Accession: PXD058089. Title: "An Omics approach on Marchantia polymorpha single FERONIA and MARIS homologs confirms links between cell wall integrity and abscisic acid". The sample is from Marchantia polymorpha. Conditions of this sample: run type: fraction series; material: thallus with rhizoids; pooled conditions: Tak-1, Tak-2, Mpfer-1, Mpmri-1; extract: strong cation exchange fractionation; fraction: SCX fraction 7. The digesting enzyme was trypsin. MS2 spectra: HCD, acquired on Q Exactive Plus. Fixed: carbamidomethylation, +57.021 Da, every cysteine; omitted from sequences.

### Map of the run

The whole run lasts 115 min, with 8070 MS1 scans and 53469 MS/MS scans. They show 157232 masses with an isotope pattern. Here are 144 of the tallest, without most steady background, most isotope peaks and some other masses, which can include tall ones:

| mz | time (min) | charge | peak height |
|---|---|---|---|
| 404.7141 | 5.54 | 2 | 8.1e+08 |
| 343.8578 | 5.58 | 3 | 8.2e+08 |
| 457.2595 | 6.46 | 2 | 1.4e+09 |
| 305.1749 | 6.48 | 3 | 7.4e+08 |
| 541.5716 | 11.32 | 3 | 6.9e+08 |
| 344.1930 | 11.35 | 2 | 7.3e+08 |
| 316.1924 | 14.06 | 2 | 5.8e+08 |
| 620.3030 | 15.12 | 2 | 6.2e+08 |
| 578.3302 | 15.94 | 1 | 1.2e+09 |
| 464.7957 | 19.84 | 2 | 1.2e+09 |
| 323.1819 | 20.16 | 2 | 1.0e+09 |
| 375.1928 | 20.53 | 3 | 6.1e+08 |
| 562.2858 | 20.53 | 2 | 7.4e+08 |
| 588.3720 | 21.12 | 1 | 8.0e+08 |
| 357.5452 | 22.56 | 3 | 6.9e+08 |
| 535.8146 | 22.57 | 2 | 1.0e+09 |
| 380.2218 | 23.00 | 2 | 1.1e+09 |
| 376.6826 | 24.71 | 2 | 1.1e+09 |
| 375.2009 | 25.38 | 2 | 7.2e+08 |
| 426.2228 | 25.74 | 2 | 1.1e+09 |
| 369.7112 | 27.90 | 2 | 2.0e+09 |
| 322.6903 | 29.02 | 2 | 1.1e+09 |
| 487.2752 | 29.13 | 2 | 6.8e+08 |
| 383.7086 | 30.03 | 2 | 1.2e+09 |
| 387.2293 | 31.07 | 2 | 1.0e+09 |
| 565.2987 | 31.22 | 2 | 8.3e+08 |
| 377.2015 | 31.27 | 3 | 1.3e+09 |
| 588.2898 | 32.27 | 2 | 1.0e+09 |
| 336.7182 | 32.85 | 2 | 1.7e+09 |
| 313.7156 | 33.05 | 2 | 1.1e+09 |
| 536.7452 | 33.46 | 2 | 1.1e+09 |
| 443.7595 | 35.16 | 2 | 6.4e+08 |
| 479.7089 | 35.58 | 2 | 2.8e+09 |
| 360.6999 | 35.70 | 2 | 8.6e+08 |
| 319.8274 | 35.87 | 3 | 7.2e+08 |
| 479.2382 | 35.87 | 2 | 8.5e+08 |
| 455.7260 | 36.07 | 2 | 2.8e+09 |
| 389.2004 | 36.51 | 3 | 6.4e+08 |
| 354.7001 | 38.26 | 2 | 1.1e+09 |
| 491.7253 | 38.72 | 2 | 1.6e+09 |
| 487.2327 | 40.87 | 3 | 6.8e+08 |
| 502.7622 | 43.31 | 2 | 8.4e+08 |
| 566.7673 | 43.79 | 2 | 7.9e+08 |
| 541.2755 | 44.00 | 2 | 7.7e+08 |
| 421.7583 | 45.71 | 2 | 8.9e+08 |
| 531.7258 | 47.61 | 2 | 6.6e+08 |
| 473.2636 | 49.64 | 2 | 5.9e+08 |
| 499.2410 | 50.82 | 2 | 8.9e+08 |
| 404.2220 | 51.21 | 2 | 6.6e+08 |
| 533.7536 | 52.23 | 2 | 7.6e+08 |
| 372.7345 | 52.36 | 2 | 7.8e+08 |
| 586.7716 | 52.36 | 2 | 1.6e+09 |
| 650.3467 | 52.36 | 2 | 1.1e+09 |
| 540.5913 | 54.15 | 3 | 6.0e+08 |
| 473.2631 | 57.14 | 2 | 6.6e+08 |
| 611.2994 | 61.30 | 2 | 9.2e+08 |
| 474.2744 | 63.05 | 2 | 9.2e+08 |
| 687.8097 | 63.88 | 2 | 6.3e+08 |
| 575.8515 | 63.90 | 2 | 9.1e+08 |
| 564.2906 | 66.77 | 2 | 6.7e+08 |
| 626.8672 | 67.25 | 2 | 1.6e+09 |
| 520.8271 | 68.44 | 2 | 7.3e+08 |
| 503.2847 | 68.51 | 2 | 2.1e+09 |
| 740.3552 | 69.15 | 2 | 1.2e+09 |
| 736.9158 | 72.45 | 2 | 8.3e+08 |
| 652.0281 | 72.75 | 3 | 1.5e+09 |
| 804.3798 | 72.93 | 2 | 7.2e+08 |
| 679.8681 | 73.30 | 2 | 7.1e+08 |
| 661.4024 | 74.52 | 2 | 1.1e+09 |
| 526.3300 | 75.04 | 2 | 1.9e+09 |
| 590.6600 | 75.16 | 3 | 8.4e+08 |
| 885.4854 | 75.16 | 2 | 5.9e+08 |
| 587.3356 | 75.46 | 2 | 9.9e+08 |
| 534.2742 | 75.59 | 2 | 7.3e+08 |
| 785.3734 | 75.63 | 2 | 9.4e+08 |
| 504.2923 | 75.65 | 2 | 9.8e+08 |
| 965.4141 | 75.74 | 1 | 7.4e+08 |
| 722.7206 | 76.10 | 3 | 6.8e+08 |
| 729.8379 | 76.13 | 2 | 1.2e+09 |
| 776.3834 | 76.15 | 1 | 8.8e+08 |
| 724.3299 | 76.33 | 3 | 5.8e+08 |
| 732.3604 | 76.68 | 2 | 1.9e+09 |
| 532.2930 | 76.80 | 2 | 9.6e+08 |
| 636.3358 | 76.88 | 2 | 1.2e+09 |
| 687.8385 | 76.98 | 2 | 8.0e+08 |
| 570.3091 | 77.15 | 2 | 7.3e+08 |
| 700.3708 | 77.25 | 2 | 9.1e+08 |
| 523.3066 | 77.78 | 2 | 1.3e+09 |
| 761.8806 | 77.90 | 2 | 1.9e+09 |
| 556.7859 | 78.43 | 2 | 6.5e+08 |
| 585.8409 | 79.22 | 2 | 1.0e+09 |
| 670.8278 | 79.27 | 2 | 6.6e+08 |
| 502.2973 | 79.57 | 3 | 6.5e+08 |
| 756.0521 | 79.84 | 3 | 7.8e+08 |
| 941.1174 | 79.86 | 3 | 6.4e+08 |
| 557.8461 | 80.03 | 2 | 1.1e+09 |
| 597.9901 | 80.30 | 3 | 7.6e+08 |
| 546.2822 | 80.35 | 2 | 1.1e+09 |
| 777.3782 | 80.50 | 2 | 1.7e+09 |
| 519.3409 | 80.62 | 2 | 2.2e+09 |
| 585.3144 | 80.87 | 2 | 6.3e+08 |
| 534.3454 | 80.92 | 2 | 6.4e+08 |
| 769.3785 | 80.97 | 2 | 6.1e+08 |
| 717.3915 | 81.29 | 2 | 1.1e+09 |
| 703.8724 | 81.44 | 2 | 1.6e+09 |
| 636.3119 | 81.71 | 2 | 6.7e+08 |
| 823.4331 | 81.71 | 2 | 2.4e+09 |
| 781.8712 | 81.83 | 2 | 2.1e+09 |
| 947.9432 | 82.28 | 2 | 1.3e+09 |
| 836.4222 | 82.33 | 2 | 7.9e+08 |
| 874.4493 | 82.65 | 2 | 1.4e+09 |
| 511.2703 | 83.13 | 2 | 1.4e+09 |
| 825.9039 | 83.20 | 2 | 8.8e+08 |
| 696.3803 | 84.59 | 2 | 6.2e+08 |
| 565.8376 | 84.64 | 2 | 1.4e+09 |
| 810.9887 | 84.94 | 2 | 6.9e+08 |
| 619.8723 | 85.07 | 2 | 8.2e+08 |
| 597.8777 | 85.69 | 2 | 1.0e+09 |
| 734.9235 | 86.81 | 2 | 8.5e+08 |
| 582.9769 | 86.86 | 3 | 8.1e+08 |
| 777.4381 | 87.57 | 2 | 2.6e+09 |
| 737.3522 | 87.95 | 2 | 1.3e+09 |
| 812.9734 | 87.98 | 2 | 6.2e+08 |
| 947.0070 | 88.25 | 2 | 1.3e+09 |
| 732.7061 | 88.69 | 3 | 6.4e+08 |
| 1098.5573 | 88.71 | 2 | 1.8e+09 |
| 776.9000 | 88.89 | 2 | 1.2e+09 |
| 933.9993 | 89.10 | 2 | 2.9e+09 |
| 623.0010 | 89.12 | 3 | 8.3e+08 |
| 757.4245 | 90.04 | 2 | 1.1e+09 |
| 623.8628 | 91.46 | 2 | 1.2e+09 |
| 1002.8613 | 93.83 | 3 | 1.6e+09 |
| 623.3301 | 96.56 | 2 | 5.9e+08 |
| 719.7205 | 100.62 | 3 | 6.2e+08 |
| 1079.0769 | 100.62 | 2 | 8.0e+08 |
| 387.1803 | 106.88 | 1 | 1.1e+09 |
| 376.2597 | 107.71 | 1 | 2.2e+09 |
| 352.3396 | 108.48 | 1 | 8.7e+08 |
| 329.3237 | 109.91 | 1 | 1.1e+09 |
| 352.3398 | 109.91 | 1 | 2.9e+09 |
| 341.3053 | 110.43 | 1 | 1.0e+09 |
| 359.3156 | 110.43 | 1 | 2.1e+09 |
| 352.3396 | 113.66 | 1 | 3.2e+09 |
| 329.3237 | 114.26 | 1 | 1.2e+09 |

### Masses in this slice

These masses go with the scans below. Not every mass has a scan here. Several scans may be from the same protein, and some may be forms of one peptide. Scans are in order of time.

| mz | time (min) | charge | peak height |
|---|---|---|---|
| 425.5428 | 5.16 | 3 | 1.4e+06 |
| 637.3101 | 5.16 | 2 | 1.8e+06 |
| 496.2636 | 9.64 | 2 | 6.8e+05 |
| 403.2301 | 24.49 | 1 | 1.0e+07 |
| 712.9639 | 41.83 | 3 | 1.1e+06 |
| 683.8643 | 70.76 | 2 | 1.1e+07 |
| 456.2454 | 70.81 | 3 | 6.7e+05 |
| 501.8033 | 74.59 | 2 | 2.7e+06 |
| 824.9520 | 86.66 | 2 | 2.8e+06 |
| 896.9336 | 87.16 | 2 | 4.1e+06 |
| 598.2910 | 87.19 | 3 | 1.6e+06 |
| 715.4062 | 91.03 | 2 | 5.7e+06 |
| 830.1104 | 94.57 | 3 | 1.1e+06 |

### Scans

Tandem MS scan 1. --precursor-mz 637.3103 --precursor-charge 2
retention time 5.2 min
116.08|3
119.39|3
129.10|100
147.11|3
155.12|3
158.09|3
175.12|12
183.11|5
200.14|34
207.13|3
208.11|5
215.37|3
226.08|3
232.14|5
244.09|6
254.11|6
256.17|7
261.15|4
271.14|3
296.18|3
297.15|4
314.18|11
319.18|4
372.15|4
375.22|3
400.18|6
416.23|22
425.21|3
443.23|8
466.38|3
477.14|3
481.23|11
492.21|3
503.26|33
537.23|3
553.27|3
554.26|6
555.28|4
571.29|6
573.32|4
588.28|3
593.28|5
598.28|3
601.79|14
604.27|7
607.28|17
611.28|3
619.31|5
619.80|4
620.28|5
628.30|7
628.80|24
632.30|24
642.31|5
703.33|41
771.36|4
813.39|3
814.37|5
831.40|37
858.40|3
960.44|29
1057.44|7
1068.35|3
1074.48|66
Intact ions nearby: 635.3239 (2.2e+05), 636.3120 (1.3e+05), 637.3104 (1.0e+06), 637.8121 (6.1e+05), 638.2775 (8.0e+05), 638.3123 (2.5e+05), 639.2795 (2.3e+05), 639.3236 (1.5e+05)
Match: AKNEQAESPSGR
Estimated probability: 0.99
Annotation: 158.09 [y1-NH3]; 175.12 [y1]; 183.11 [b2-NH3]; 200.14 [b2]; 226.08 [int(NE-H2O)]; 232.14 [y2]; 244.09 [int(NE)]; 296.18 [b3-H2O]; 297.15 [b3-NH3]; 314.18 [b3]; 319.18 [y3]; 372.15 [int(NEQ)]; 416.23 [y4]; 425.21 [b4-H2O]; 443.23 [b4]; 503.26 [y5]; 553.27 [b5-H2O]; 554.26 [b5-NH3]; 571.29 [b5]; 593.28 [y11-NH3++]; 601.79 [y11++]; 628.30 [precursor-H2O++]; 628.80 [precursor-NH3++]; 632.30 [y6]; 642.31 [b6]; 703.33 [y7]; 771.36 [b7]; 813.39 [y8-H2O]; 814.37 [y8-NH3]; 831.40 [y8]; 858.40 [b8]; 960.44 [y9]; 1057.44 [y10-NH3]; 1074.48 [y10]

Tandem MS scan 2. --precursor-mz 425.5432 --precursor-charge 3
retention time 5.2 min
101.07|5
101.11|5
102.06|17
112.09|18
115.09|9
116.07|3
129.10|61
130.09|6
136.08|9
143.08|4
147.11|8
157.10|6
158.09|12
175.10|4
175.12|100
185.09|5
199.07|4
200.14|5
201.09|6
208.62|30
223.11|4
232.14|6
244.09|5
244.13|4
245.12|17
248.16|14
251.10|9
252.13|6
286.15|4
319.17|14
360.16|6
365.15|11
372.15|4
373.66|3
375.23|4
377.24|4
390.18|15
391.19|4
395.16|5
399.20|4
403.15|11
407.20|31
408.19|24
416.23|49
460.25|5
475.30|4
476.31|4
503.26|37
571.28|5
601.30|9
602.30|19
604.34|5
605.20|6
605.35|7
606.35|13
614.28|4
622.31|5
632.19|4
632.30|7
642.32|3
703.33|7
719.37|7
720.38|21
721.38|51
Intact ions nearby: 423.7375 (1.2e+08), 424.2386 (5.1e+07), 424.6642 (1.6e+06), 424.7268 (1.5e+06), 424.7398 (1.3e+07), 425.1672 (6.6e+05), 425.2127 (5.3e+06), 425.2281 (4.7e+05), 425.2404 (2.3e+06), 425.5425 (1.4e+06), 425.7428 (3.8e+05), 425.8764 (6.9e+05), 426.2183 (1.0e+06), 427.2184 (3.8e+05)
Match: AKNEQAESPSGR selected as M+1
Estimated probability: 0.99
Annotation: 101.07 [imm. Q]; 101.11 [imm. K]; 102.06 [imm. E]; 112.09 [imm. R-NH3]; 157.10 [int(SP-CO)]; 158.09 [y1-NH3]; 175.12 [y1]; 185.09 [int(SP)]; 200.14 [b2]; 201.09 [int(AE)]; 208.62 [y4++]; 232.14 [y2]; 244.09 [int(NE)]; 252.13 [y5++]; 286.15 [b5++]; 319.17 [y3]; 372.15 [int(NEQ)]; 399.20 [y4-NH3]; 416.23 [y4]; 503.26 [y5]; 571.28 [b5]; 614.28 [y6-H2O]; 632.30 [y6]; 642.32 [b6]; 703.33 [y7]

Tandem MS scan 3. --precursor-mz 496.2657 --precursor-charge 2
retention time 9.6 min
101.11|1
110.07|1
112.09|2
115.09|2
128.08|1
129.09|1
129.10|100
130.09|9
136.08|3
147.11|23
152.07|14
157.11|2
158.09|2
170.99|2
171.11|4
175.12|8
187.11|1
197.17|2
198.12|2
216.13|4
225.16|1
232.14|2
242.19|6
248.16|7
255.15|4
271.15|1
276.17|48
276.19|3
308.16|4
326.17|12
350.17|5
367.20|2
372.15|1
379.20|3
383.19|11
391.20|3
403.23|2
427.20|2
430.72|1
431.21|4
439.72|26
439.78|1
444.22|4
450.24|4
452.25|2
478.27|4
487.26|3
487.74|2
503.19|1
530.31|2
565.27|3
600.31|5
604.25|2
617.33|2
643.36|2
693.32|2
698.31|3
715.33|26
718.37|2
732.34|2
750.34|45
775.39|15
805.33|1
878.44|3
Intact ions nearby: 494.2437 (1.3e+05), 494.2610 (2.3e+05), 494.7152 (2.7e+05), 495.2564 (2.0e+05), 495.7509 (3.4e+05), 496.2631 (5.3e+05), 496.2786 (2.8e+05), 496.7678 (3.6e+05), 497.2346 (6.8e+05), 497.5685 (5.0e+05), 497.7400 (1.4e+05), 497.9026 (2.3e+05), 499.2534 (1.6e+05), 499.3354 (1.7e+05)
Match: LKGQDAMTK
Estimated probability: 0.99
Annotation: 101.11 [imm. K]; 129.10 [y1-H2O]; 130.09 [y1-NH3]; 147.11 [y1]; 225.16 [b2-NH3]; 242.19 [b2]; 248.16 [y2]; 372.15 [int(GQDA)]; 379.20 [y3]; 430.72 [y8-H2O++]; 431.21 [y8-NH3++]; 439.72 [y8++]; 450.24 [y4]; 487.26 [precursor-H2O++]; 487.74 [precursor-NH3++]; 565.27 [y5]; 693.32 [y6]; 732.34 [y7-H2O]; 750.34 [y7]; 878.44 [y8]

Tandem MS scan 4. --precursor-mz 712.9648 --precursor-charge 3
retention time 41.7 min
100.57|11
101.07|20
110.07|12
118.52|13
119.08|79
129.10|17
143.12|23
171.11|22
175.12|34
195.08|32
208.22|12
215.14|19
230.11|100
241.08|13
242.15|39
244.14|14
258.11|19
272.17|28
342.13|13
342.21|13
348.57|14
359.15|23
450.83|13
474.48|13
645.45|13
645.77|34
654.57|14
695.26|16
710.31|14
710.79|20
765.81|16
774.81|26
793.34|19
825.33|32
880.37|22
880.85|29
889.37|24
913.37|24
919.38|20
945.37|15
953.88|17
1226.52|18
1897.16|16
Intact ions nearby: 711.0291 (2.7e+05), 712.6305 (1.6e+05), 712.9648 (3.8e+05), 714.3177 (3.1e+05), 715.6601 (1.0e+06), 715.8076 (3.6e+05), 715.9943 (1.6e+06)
Match: TQEQTEEGGAWHEM(ox)AMER selected as M+1
Estimated probability: 0.60
Also possible: TQEQTEEGGAWHEMAM(ox)ER selected as M+1 (0.25)
Too few site-determining ions to place the modification firmly.
Annotation, taking the likeliest candidate: 101.07 [imm. Q]; 110.07 [imm. H]; 175.12 [y1]; 230.11 [b2]; 258.11 [int(QE)]; 342.13 [b3-NH3]; 359.15 [b3]; 645.77 [y11++]; 710.31 [y12++]; 765.81 [y13-H2O++]; 774.81 [y13++]; 793.34 [y14-CH4SO++]; 825.33 [y14++]; 880.37 [y15-H2O++]; 880.85 [y15-NH3++]; 889.37 [y15++]; 919.38 [y7]; 945.37 [y16-NH3++]; 953.88 [y16++]

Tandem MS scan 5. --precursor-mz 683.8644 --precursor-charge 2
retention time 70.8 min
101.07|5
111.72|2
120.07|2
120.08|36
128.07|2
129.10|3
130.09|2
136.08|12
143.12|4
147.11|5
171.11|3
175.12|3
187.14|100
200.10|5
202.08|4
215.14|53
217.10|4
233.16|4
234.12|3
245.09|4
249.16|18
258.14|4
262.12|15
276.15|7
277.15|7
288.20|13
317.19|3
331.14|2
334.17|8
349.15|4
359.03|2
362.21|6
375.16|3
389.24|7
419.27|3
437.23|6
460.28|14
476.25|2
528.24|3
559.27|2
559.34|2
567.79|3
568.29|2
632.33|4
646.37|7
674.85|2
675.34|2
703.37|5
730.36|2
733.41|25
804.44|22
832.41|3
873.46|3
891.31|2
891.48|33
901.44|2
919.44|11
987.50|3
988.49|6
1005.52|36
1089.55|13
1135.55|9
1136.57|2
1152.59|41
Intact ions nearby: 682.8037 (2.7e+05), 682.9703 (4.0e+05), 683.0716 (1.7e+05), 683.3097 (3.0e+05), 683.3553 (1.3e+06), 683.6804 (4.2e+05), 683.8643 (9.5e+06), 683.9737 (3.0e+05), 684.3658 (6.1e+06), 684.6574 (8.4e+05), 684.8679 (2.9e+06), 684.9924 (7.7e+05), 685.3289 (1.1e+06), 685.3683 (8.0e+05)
Match: TLFNSASSVALEK
Estimated probability: 0.99
Annotation: 120.08 [imm. F]; 129.10 [y1-H2O]; 130.09 [y1-NH3]; 143.12 [int(VA-CO)]; 147.11 [y1]; 171.11 [int(VA)]; 187.14 [a2]; 202.08 [int(NS)]; 215.14 [b2]; 234.12 [int(FN-CO)]; 258.14 [y2-H2O]; 262.12 [int(FN)]; 276.15 [y2]; 331.14 [int(FNS-H2O)]; 349.15 [int(FNS)]; 362.21 [b3]; 389.24 [y3]; 437.23 [y9-H2O++]; 460.28 [y4]; 476.25 [b4]; 559.34 [y5]; 567.79 [y11-H2O++]; 568.29 [y11-NH3++]; 646.37 [y6]; 674.85 [precursor-H2O++]; 675.34 [precursor-NH3++]; 733.41 [y7]; 804.44 [y8]; 873.46 [y9-H2O]; 891.48 [y9]; 988.49 [y10-NH3]; 1005.52 [y10]; 1135.55 [y11-NH3]; 1152.59 [y11]
Probably co-isolated: YIGLSEASAADIR, charge 2, m/z 683.36; its peaks: 175.12 [y1]; 277.15 [b2]; 288.20 [y2]; 334.17 [b3]; 632.33 [y6]; 703.37 [y7]; 832.41 [y8]; 919.44 [y9]; 1089.55 [y11]

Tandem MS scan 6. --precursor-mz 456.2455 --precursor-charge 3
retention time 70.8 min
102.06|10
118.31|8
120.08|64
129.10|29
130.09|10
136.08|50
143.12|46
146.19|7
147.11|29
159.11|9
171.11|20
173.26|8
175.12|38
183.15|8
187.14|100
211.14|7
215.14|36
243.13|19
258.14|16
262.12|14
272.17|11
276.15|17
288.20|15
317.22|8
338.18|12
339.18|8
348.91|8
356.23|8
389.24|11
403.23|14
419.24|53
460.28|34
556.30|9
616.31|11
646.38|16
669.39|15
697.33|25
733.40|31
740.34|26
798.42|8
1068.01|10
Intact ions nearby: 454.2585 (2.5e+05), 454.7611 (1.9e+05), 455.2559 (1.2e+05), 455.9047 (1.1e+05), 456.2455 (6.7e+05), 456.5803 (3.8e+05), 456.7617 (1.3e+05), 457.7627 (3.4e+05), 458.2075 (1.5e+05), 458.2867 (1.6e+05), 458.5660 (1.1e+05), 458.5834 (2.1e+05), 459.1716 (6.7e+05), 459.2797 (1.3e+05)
Same neutral mass as scan 5, in a different charge state and at about the same time. Recurring here: scan 5's b2, y1, y2, y3, y4, y6 and y7.
Match: TLFNSASSVALEK
Estimated probability: 0.99
Annotation: 102.06 [imm. E]; 120.08 [imm. F]; 129.10 [y1-H2O]; 130.09 [y1-NH3]; 143.12 [int(VA-CO)]; 147.11 [y1]; 171.11 [int(VA)]; 187.14 [a2]; 215.14 [b2]; 243.13 [int(LE)]; 258.14 [y2-H2O]; 262.12 [int(FN)]; 276.15 [y2]; 389.24 [y3]; 460.28 [y4]; 616.31 [b6-H2O]; 646.38 [y6]; 733.40 [y7]

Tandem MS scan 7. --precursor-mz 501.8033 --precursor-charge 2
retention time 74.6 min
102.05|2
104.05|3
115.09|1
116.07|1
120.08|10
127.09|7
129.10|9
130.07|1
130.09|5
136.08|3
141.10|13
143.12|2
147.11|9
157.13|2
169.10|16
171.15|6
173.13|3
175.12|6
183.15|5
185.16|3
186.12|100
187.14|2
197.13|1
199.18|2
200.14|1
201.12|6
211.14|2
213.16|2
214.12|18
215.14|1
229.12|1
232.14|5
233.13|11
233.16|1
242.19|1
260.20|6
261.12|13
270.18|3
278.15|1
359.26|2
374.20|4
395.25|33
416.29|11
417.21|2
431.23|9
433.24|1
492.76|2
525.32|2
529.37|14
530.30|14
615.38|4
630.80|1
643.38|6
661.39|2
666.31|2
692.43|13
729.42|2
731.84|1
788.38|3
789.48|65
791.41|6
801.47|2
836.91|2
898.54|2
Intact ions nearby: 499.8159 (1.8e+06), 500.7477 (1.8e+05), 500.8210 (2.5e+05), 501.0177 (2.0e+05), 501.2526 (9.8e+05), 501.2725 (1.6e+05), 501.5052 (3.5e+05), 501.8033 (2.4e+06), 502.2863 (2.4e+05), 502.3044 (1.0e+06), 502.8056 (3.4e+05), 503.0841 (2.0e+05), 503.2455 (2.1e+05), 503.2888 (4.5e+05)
Match: NVPYIGVLK
Estimated probability: 0.99
Annotation: 129.10 [y1-H2O]; 130.09 [y1-NH3]; 136.08 [imm. Y]; 147.11 [y1]; 185.16 [int(VL-CO)]; 186.12 [a2]; 197.13 [int(VP)]; 213.16 [int(VL)]; 214.12 [b2]; 233.13 [int(PY-CO)]; 242.19 [y2-H2O]; 260.20 [y2]; 261.12 [int(PY)]; 270.18 [int(IGV)]; 359.26 [y3]; 374.20 [int(PYI)]; 395.25 [y7++]; 416.29 [y4]; 431.23 [int(PYIG)]; 433.24 [int(YIGV)]; 529.37 [y5]; 530.30 [int(PYIGV)]; 643.38 [int(PYIGVL)]; 692.43 [y6]; 789.48 [y7]

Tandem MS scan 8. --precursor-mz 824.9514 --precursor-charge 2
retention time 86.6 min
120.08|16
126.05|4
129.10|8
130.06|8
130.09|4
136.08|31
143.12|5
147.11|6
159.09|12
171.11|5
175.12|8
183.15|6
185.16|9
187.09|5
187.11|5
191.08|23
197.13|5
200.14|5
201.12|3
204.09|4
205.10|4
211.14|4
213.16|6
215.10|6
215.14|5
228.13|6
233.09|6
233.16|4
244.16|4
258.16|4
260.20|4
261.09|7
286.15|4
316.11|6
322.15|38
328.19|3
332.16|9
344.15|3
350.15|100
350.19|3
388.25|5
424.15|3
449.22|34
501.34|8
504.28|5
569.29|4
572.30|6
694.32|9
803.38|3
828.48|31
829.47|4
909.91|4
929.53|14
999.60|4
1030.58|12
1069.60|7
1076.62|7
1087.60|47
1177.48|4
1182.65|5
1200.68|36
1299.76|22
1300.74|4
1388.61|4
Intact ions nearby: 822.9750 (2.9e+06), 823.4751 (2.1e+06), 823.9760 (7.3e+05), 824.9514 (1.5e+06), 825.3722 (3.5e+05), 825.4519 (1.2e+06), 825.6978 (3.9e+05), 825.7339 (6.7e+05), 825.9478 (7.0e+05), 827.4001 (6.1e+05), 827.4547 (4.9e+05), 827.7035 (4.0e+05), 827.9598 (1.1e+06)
Match: YWVLGTTPTELQIK
Estimated probability: 0.99
Annotation: 129.10 [y1-H2O]; 130.09 [y1-NH3]; 136.08 [imm. Y]; 143.12 [int(LG-CO)]; 147.11 [y1]; 159.09 [imm. W]; 171.11 [int(LG)]; 185.16 [int(VL-CO)]; 213.16 [int(VL)]; 260.20 [y2]; 322.15 [a2]; 350.15 [b2]; 388.25 [y3]; 449.22 [b3]; 501.34 [y4]; 569.29 [int(PTELQ)]; 828.48 [y7]; 929.53 [y8]; 1030.58 [y9]; 1069.60 [y10-H2O]; 1087.60 [y10]; 1200.68 [y11]; 1299.76 [y12]

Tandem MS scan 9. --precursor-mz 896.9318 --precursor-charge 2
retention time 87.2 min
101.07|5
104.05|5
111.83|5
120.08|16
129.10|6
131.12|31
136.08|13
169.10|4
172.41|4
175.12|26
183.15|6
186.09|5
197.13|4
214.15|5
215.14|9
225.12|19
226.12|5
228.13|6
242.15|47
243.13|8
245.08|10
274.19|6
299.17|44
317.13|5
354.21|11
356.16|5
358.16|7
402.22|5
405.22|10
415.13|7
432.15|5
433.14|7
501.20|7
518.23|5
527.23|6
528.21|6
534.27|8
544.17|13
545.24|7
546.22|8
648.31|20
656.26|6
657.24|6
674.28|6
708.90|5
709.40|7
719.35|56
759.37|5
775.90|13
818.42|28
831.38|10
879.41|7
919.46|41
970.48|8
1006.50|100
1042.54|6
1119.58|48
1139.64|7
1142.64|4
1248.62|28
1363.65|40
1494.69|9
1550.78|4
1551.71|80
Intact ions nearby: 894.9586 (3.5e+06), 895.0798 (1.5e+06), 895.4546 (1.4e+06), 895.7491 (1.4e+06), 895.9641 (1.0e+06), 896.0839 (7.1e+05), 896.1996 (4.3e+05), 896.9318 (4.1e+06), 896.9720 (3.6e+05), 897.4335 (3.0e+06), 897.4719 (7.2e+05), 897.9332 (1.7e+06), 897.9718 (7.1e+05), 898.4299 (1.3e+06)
Match: LQGMDELSTVANEMVR
Estimated probability: 0.99
Annotation: 101.07 [imm. Q]; 104.05 [imm. M]; 175.12 [y1]; 186.09 [int(QG)]; 214.15 [a2]; 215.14 [int(EL-CO)]; 225.12 [b2-NH3]; 242.15 [b2]; 243.13 [int(EL)]; 245.08 [int(DE)]; 274.19 [y2]; 299.17 [b3]; 317.13 [int(QGM)]; 358.16 [int(DEL)]; 405.22 [y3]; 432.15 [int(QGMD)]; 433.14 [int(GMDE)]; 527.23 [b5-H2O]; 528.21 [b5-NH3]; 534.27 [y4]; 545.24 [b5]; 648.31 [y5]; 674.28 [b6]; 719.35 [y6]; 818.42 [y7]; 831.38 [y15-H2O++]; 919.46 [y8]; 1006.50 [y9]; 1119.58 [y10]; 1248.62 [y11]; 1363.65 [y12]; 1494.69 [y13]; 1551.71 [y14]

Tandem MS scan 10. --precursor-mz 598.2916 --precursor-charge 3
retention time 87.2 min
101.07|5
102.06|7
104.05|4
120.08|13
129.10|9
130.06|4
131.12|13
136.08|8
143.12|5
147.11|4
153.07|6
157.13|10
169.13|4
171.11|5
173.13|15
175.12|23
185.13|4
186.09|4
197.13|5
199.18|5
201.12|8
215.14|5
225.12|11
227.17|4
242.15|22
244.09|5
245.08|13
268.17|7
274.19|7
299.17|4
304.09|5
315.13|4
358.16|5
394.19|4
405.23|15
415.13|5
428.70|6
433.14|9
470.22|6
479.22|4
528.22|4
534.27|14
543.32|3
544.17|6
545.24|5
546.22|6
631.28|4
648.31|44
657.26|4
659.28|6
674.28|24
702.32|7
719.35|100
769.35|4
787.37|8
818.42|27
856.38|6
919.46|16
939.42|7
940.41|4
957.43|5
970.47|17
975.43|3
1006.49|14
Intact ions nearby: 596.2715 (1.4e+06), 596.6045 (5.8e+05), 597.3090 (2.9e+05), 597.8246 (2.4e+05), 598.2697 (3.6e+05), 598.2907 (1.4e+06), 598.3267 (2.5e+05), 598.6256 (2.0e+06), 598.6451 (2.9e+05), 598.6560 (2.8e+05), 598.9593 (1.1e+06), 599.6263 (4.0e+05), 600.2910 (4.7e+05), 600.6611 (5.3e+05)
Same neutral mass as scan 9, in a different charge state and at about the same time. Recurring here: that scan's y2, y3, y4, y5, y6, y7, y8 and y9.
Match: LQGMDELSTVANEMVR
Estimated probability: 0.99
Annotation: 101.07 [imm. Q]; 102.06 [imm. E]; 104.05 [imm. M]; 143.12 [int(VA-CO)]; 171.11 [int(VA)]; 173.13 [int(LS-CO)]; 175.12 [y1]; 186.09 [int(QG)]; 201.12 [int(LS)]; 225.12 [b2-NH3]; 242.15 [b2]; 244.09 [int(NE)]; 245.08 [int(DE)]; 274.19 [y2]; 299.17 [b3]; 304.09 [int(GMD)]; 315.13 [int(ANE)]; 358.16 [int(DEL)]; 405.23 [y3]; 433.14 [int(GMDE)]; 534.27 [y4]; 545.24 [b5]; 631.28 [y5-NH3]; 648.31 [y5]; 657.26 [b6-NH3]; 674.28 [b6]; 702.32 [y6-NH3]; 719.35 [y6]; 769.35 [b7-H2O]; 787.37 [b7]; 818.42 [y7]; 856.38 [b8-H2O]; 919.46 [y8]; 957.43 [b9-H2O]; 1006.49 [y9]

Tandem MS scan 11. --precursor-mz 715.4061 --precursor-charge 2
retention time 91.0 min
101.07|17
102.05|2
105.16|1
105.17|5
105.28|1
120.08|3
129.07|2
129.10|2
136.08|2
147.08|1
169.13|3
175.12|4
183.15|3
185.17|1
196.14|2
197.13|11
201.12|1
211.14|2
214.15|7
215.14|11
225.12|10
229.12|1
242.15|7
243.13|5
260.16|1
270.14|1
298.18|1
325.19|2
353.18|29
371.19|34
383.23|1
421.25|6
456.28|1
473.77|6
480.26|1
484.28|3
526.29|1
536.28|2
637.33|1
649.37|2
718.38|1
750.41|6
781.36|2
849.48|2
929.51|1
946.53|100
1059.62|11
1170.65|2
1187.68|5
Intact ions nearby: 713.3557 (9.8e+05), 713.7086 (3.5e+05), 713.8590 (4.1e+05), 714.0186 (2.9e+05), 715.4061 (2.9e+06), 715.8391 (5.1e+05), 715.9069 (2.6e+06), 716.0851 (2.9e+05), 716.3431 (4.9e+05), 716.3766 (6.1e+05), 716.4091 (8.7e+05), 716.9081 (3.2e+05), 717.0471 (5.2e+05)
Match: EIQIPVTLDFVR
Estimated probability: 0.99
Annotation: 101.07 [imm. Q]; 102.05 [a1]; 120.08 [imm. F]; 169.13 [int(PV-CO)]; 175.12 [y1]; 183.15 [int(IP-CO)]; 197.13 [int(PV)]; 201.12 [int(VT)]; 211.14 [int(IP)]; 214.15 [int(IQ-CO)]; 215.14 [a2]; 225.12 [b2-H2O]; 229.12 [int(LD)]; 242.15 [int(IQ)]; 243.13 [b2]; 298.18 [int(PVT)]; 353.18 [b3-H2O]; 371.19 [b3]; 421.25 [y3]; 456.28 [a4]; 473.77 [y8++]; 484.28 [b4]; 526.29 [int(PVTLD)]; 536.28 [y4]; 649.37 [y5]; 750.41 [y6]; 849.48 [y7]; 929.51 [y8-NH3]; 946.53 [y8]; 1059.62 [y9]; 1170.65 [y10-NH3]; 1187.68 [y10]

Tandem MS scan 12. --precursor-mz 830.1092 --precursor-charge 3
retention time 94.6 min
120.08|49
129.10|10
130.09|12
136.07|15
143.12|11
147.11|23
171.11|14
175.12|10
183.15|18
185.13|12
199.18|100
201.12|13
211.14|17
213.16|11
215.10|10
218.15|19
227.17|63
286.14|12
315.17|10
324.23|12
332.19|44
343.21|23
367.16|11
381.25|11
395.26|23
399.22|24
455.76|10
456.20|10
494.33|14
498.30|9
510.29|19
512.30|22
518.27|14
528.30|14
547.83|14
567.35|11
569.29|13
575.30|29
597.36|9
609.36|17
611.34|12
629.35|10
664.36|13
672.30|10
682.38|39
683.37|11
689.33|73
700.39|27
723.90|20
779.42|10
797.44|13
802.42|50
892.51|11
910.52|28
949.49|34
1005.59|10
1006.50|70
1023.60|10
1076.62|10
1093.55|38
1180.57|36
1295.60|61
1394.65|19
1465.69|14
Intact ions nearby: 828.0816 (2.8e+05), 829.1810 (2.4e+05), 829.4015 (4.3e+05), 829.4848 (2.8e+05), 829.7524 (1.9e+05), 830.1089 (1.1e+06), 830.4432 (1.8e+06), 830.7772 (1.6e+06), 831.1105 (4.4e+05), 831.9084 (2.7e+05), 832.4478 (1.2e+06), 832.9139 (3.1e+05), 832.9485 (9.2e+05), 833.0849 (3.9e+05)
Match: LIETATAPILAVDSSGFINGWNAK
Estimated probability: 0.99
Annotation: 120.08 [imm. F]; 129.10 [y1-H2O]; 130.09 [y1-NH3]; 143.12 [int(AV-CO)]; 147.11 [y1]; 171.11 [int(AV)]; 183.15 [int(PI-CO)]; 185.13 [int(LA)]; 199.18 [a2]; 201.12 [y2-NH3]; 211.14 [int(PI)]; 215.10 [int(VD)]; 218.15 [y2]; 227.17 [b2]; 286.14 [int(AVD)]; 315.17 [y3-NH3]; 324.23 [int(PIL)]; 332.19 [y3]; 395.26 [int(APIL)]; 399.22 [int(LAVD)]; 494.33 [int(PILAV)]; 510.29 [b5-H2O]; 518.27 [y4]; 528.30 [b5]; 575.30 [y5]; 609.36 [int(PILAVD)]; 611.34 [b6-H2O]; 629.35 [b6]; 672.30 [y6-NH3]; 682.38 [b7-H2O]; 689.33 [y6]; 700.39 [b7]; 779.42 [b8-H2O]; 797.44 [b8]; 802.42 [y7]; 892.51 [b9-H2O]; 910.52 [b9]; 949.49 [y8]; 1005.59 [b10-H2O]; 1006.50 [y9]; 1023.60 [b10]; 1076.62 [b11-H2O]; 1093.55 [y10]; 1180.57 [y11]; 1295.60 [y12]; 1394.65 [y13]; 1465.69 [y14]

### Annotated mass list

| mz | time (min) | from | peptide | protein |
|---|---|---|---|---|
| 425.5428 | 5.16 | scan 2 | AKNEQAESPSGR selected as M+1 | Hypoxanthine phosphoribosyltransferase (A0A176W1X1) |
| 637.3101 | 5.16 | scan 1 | AKNEQAESPSGR | Hypoxanthine phosphoribosyltransferase (A0A176W1X1) |
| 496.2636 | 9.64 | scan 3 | LKGQDAMTK | Phytochrome (A0A176VU89) |
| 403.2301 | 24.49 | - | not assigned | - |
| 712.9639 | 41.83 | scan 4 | TQEQTEEGGAWHEM(ox)AMER selected as M+1 (site uncertain) | Hypoxanthine phosphoribosyltransferase (A0A176W1X1) |
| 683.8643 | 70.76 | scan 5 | TLFNSASSVALEK | Phytochrome (A0A176VU89) |
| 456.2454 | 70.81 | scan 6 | TLFNSASSVALEK | Phytochrome (A0A176VU89) |
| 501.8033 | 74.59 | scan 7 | NVPYIGVLK | Hypoxanthine phosphoribosyltransferase (A0A176W1X1) |
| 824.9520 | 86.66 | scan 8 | YWVLGTTPTELQIK | Phytochrome (A0A176VU89) |
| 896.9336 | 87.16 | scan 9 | LQGMDELSTVANEMVR | Phytochrome (A0A176VU89) |
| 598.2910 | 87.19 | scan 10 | LQGMDELSTVANEMVR | Phytochrome (A0A176VU89) |
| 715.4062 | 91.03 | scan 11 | EIQIPVTLDFVR | Hypoxanthine phosphoribosyltransferase (A0A176W1X1) |
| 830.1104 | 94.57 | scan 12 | LIETATAPILAVDSSGFINGWNAK | Phytochrome (A0A176VU89) |

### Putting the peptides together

- Scans 1, 2, 4, 7 and 11: 4 peptides of Hypoxanthine phosphoribosyltransferase (AXG93_4542s1240, A0A176W1X1). These scans cover residues 75-104, 151-162 and 267-275 of its 280 residues.
- Scans 3, 5, 6, 8, 9, 10 and 12: 5 peptides of Phytochrome (AXG93_4343s1370, A0A176VU89). These scans cover residues 130-142, 452-465, 604-643 and 808-816 of its 1126 residues.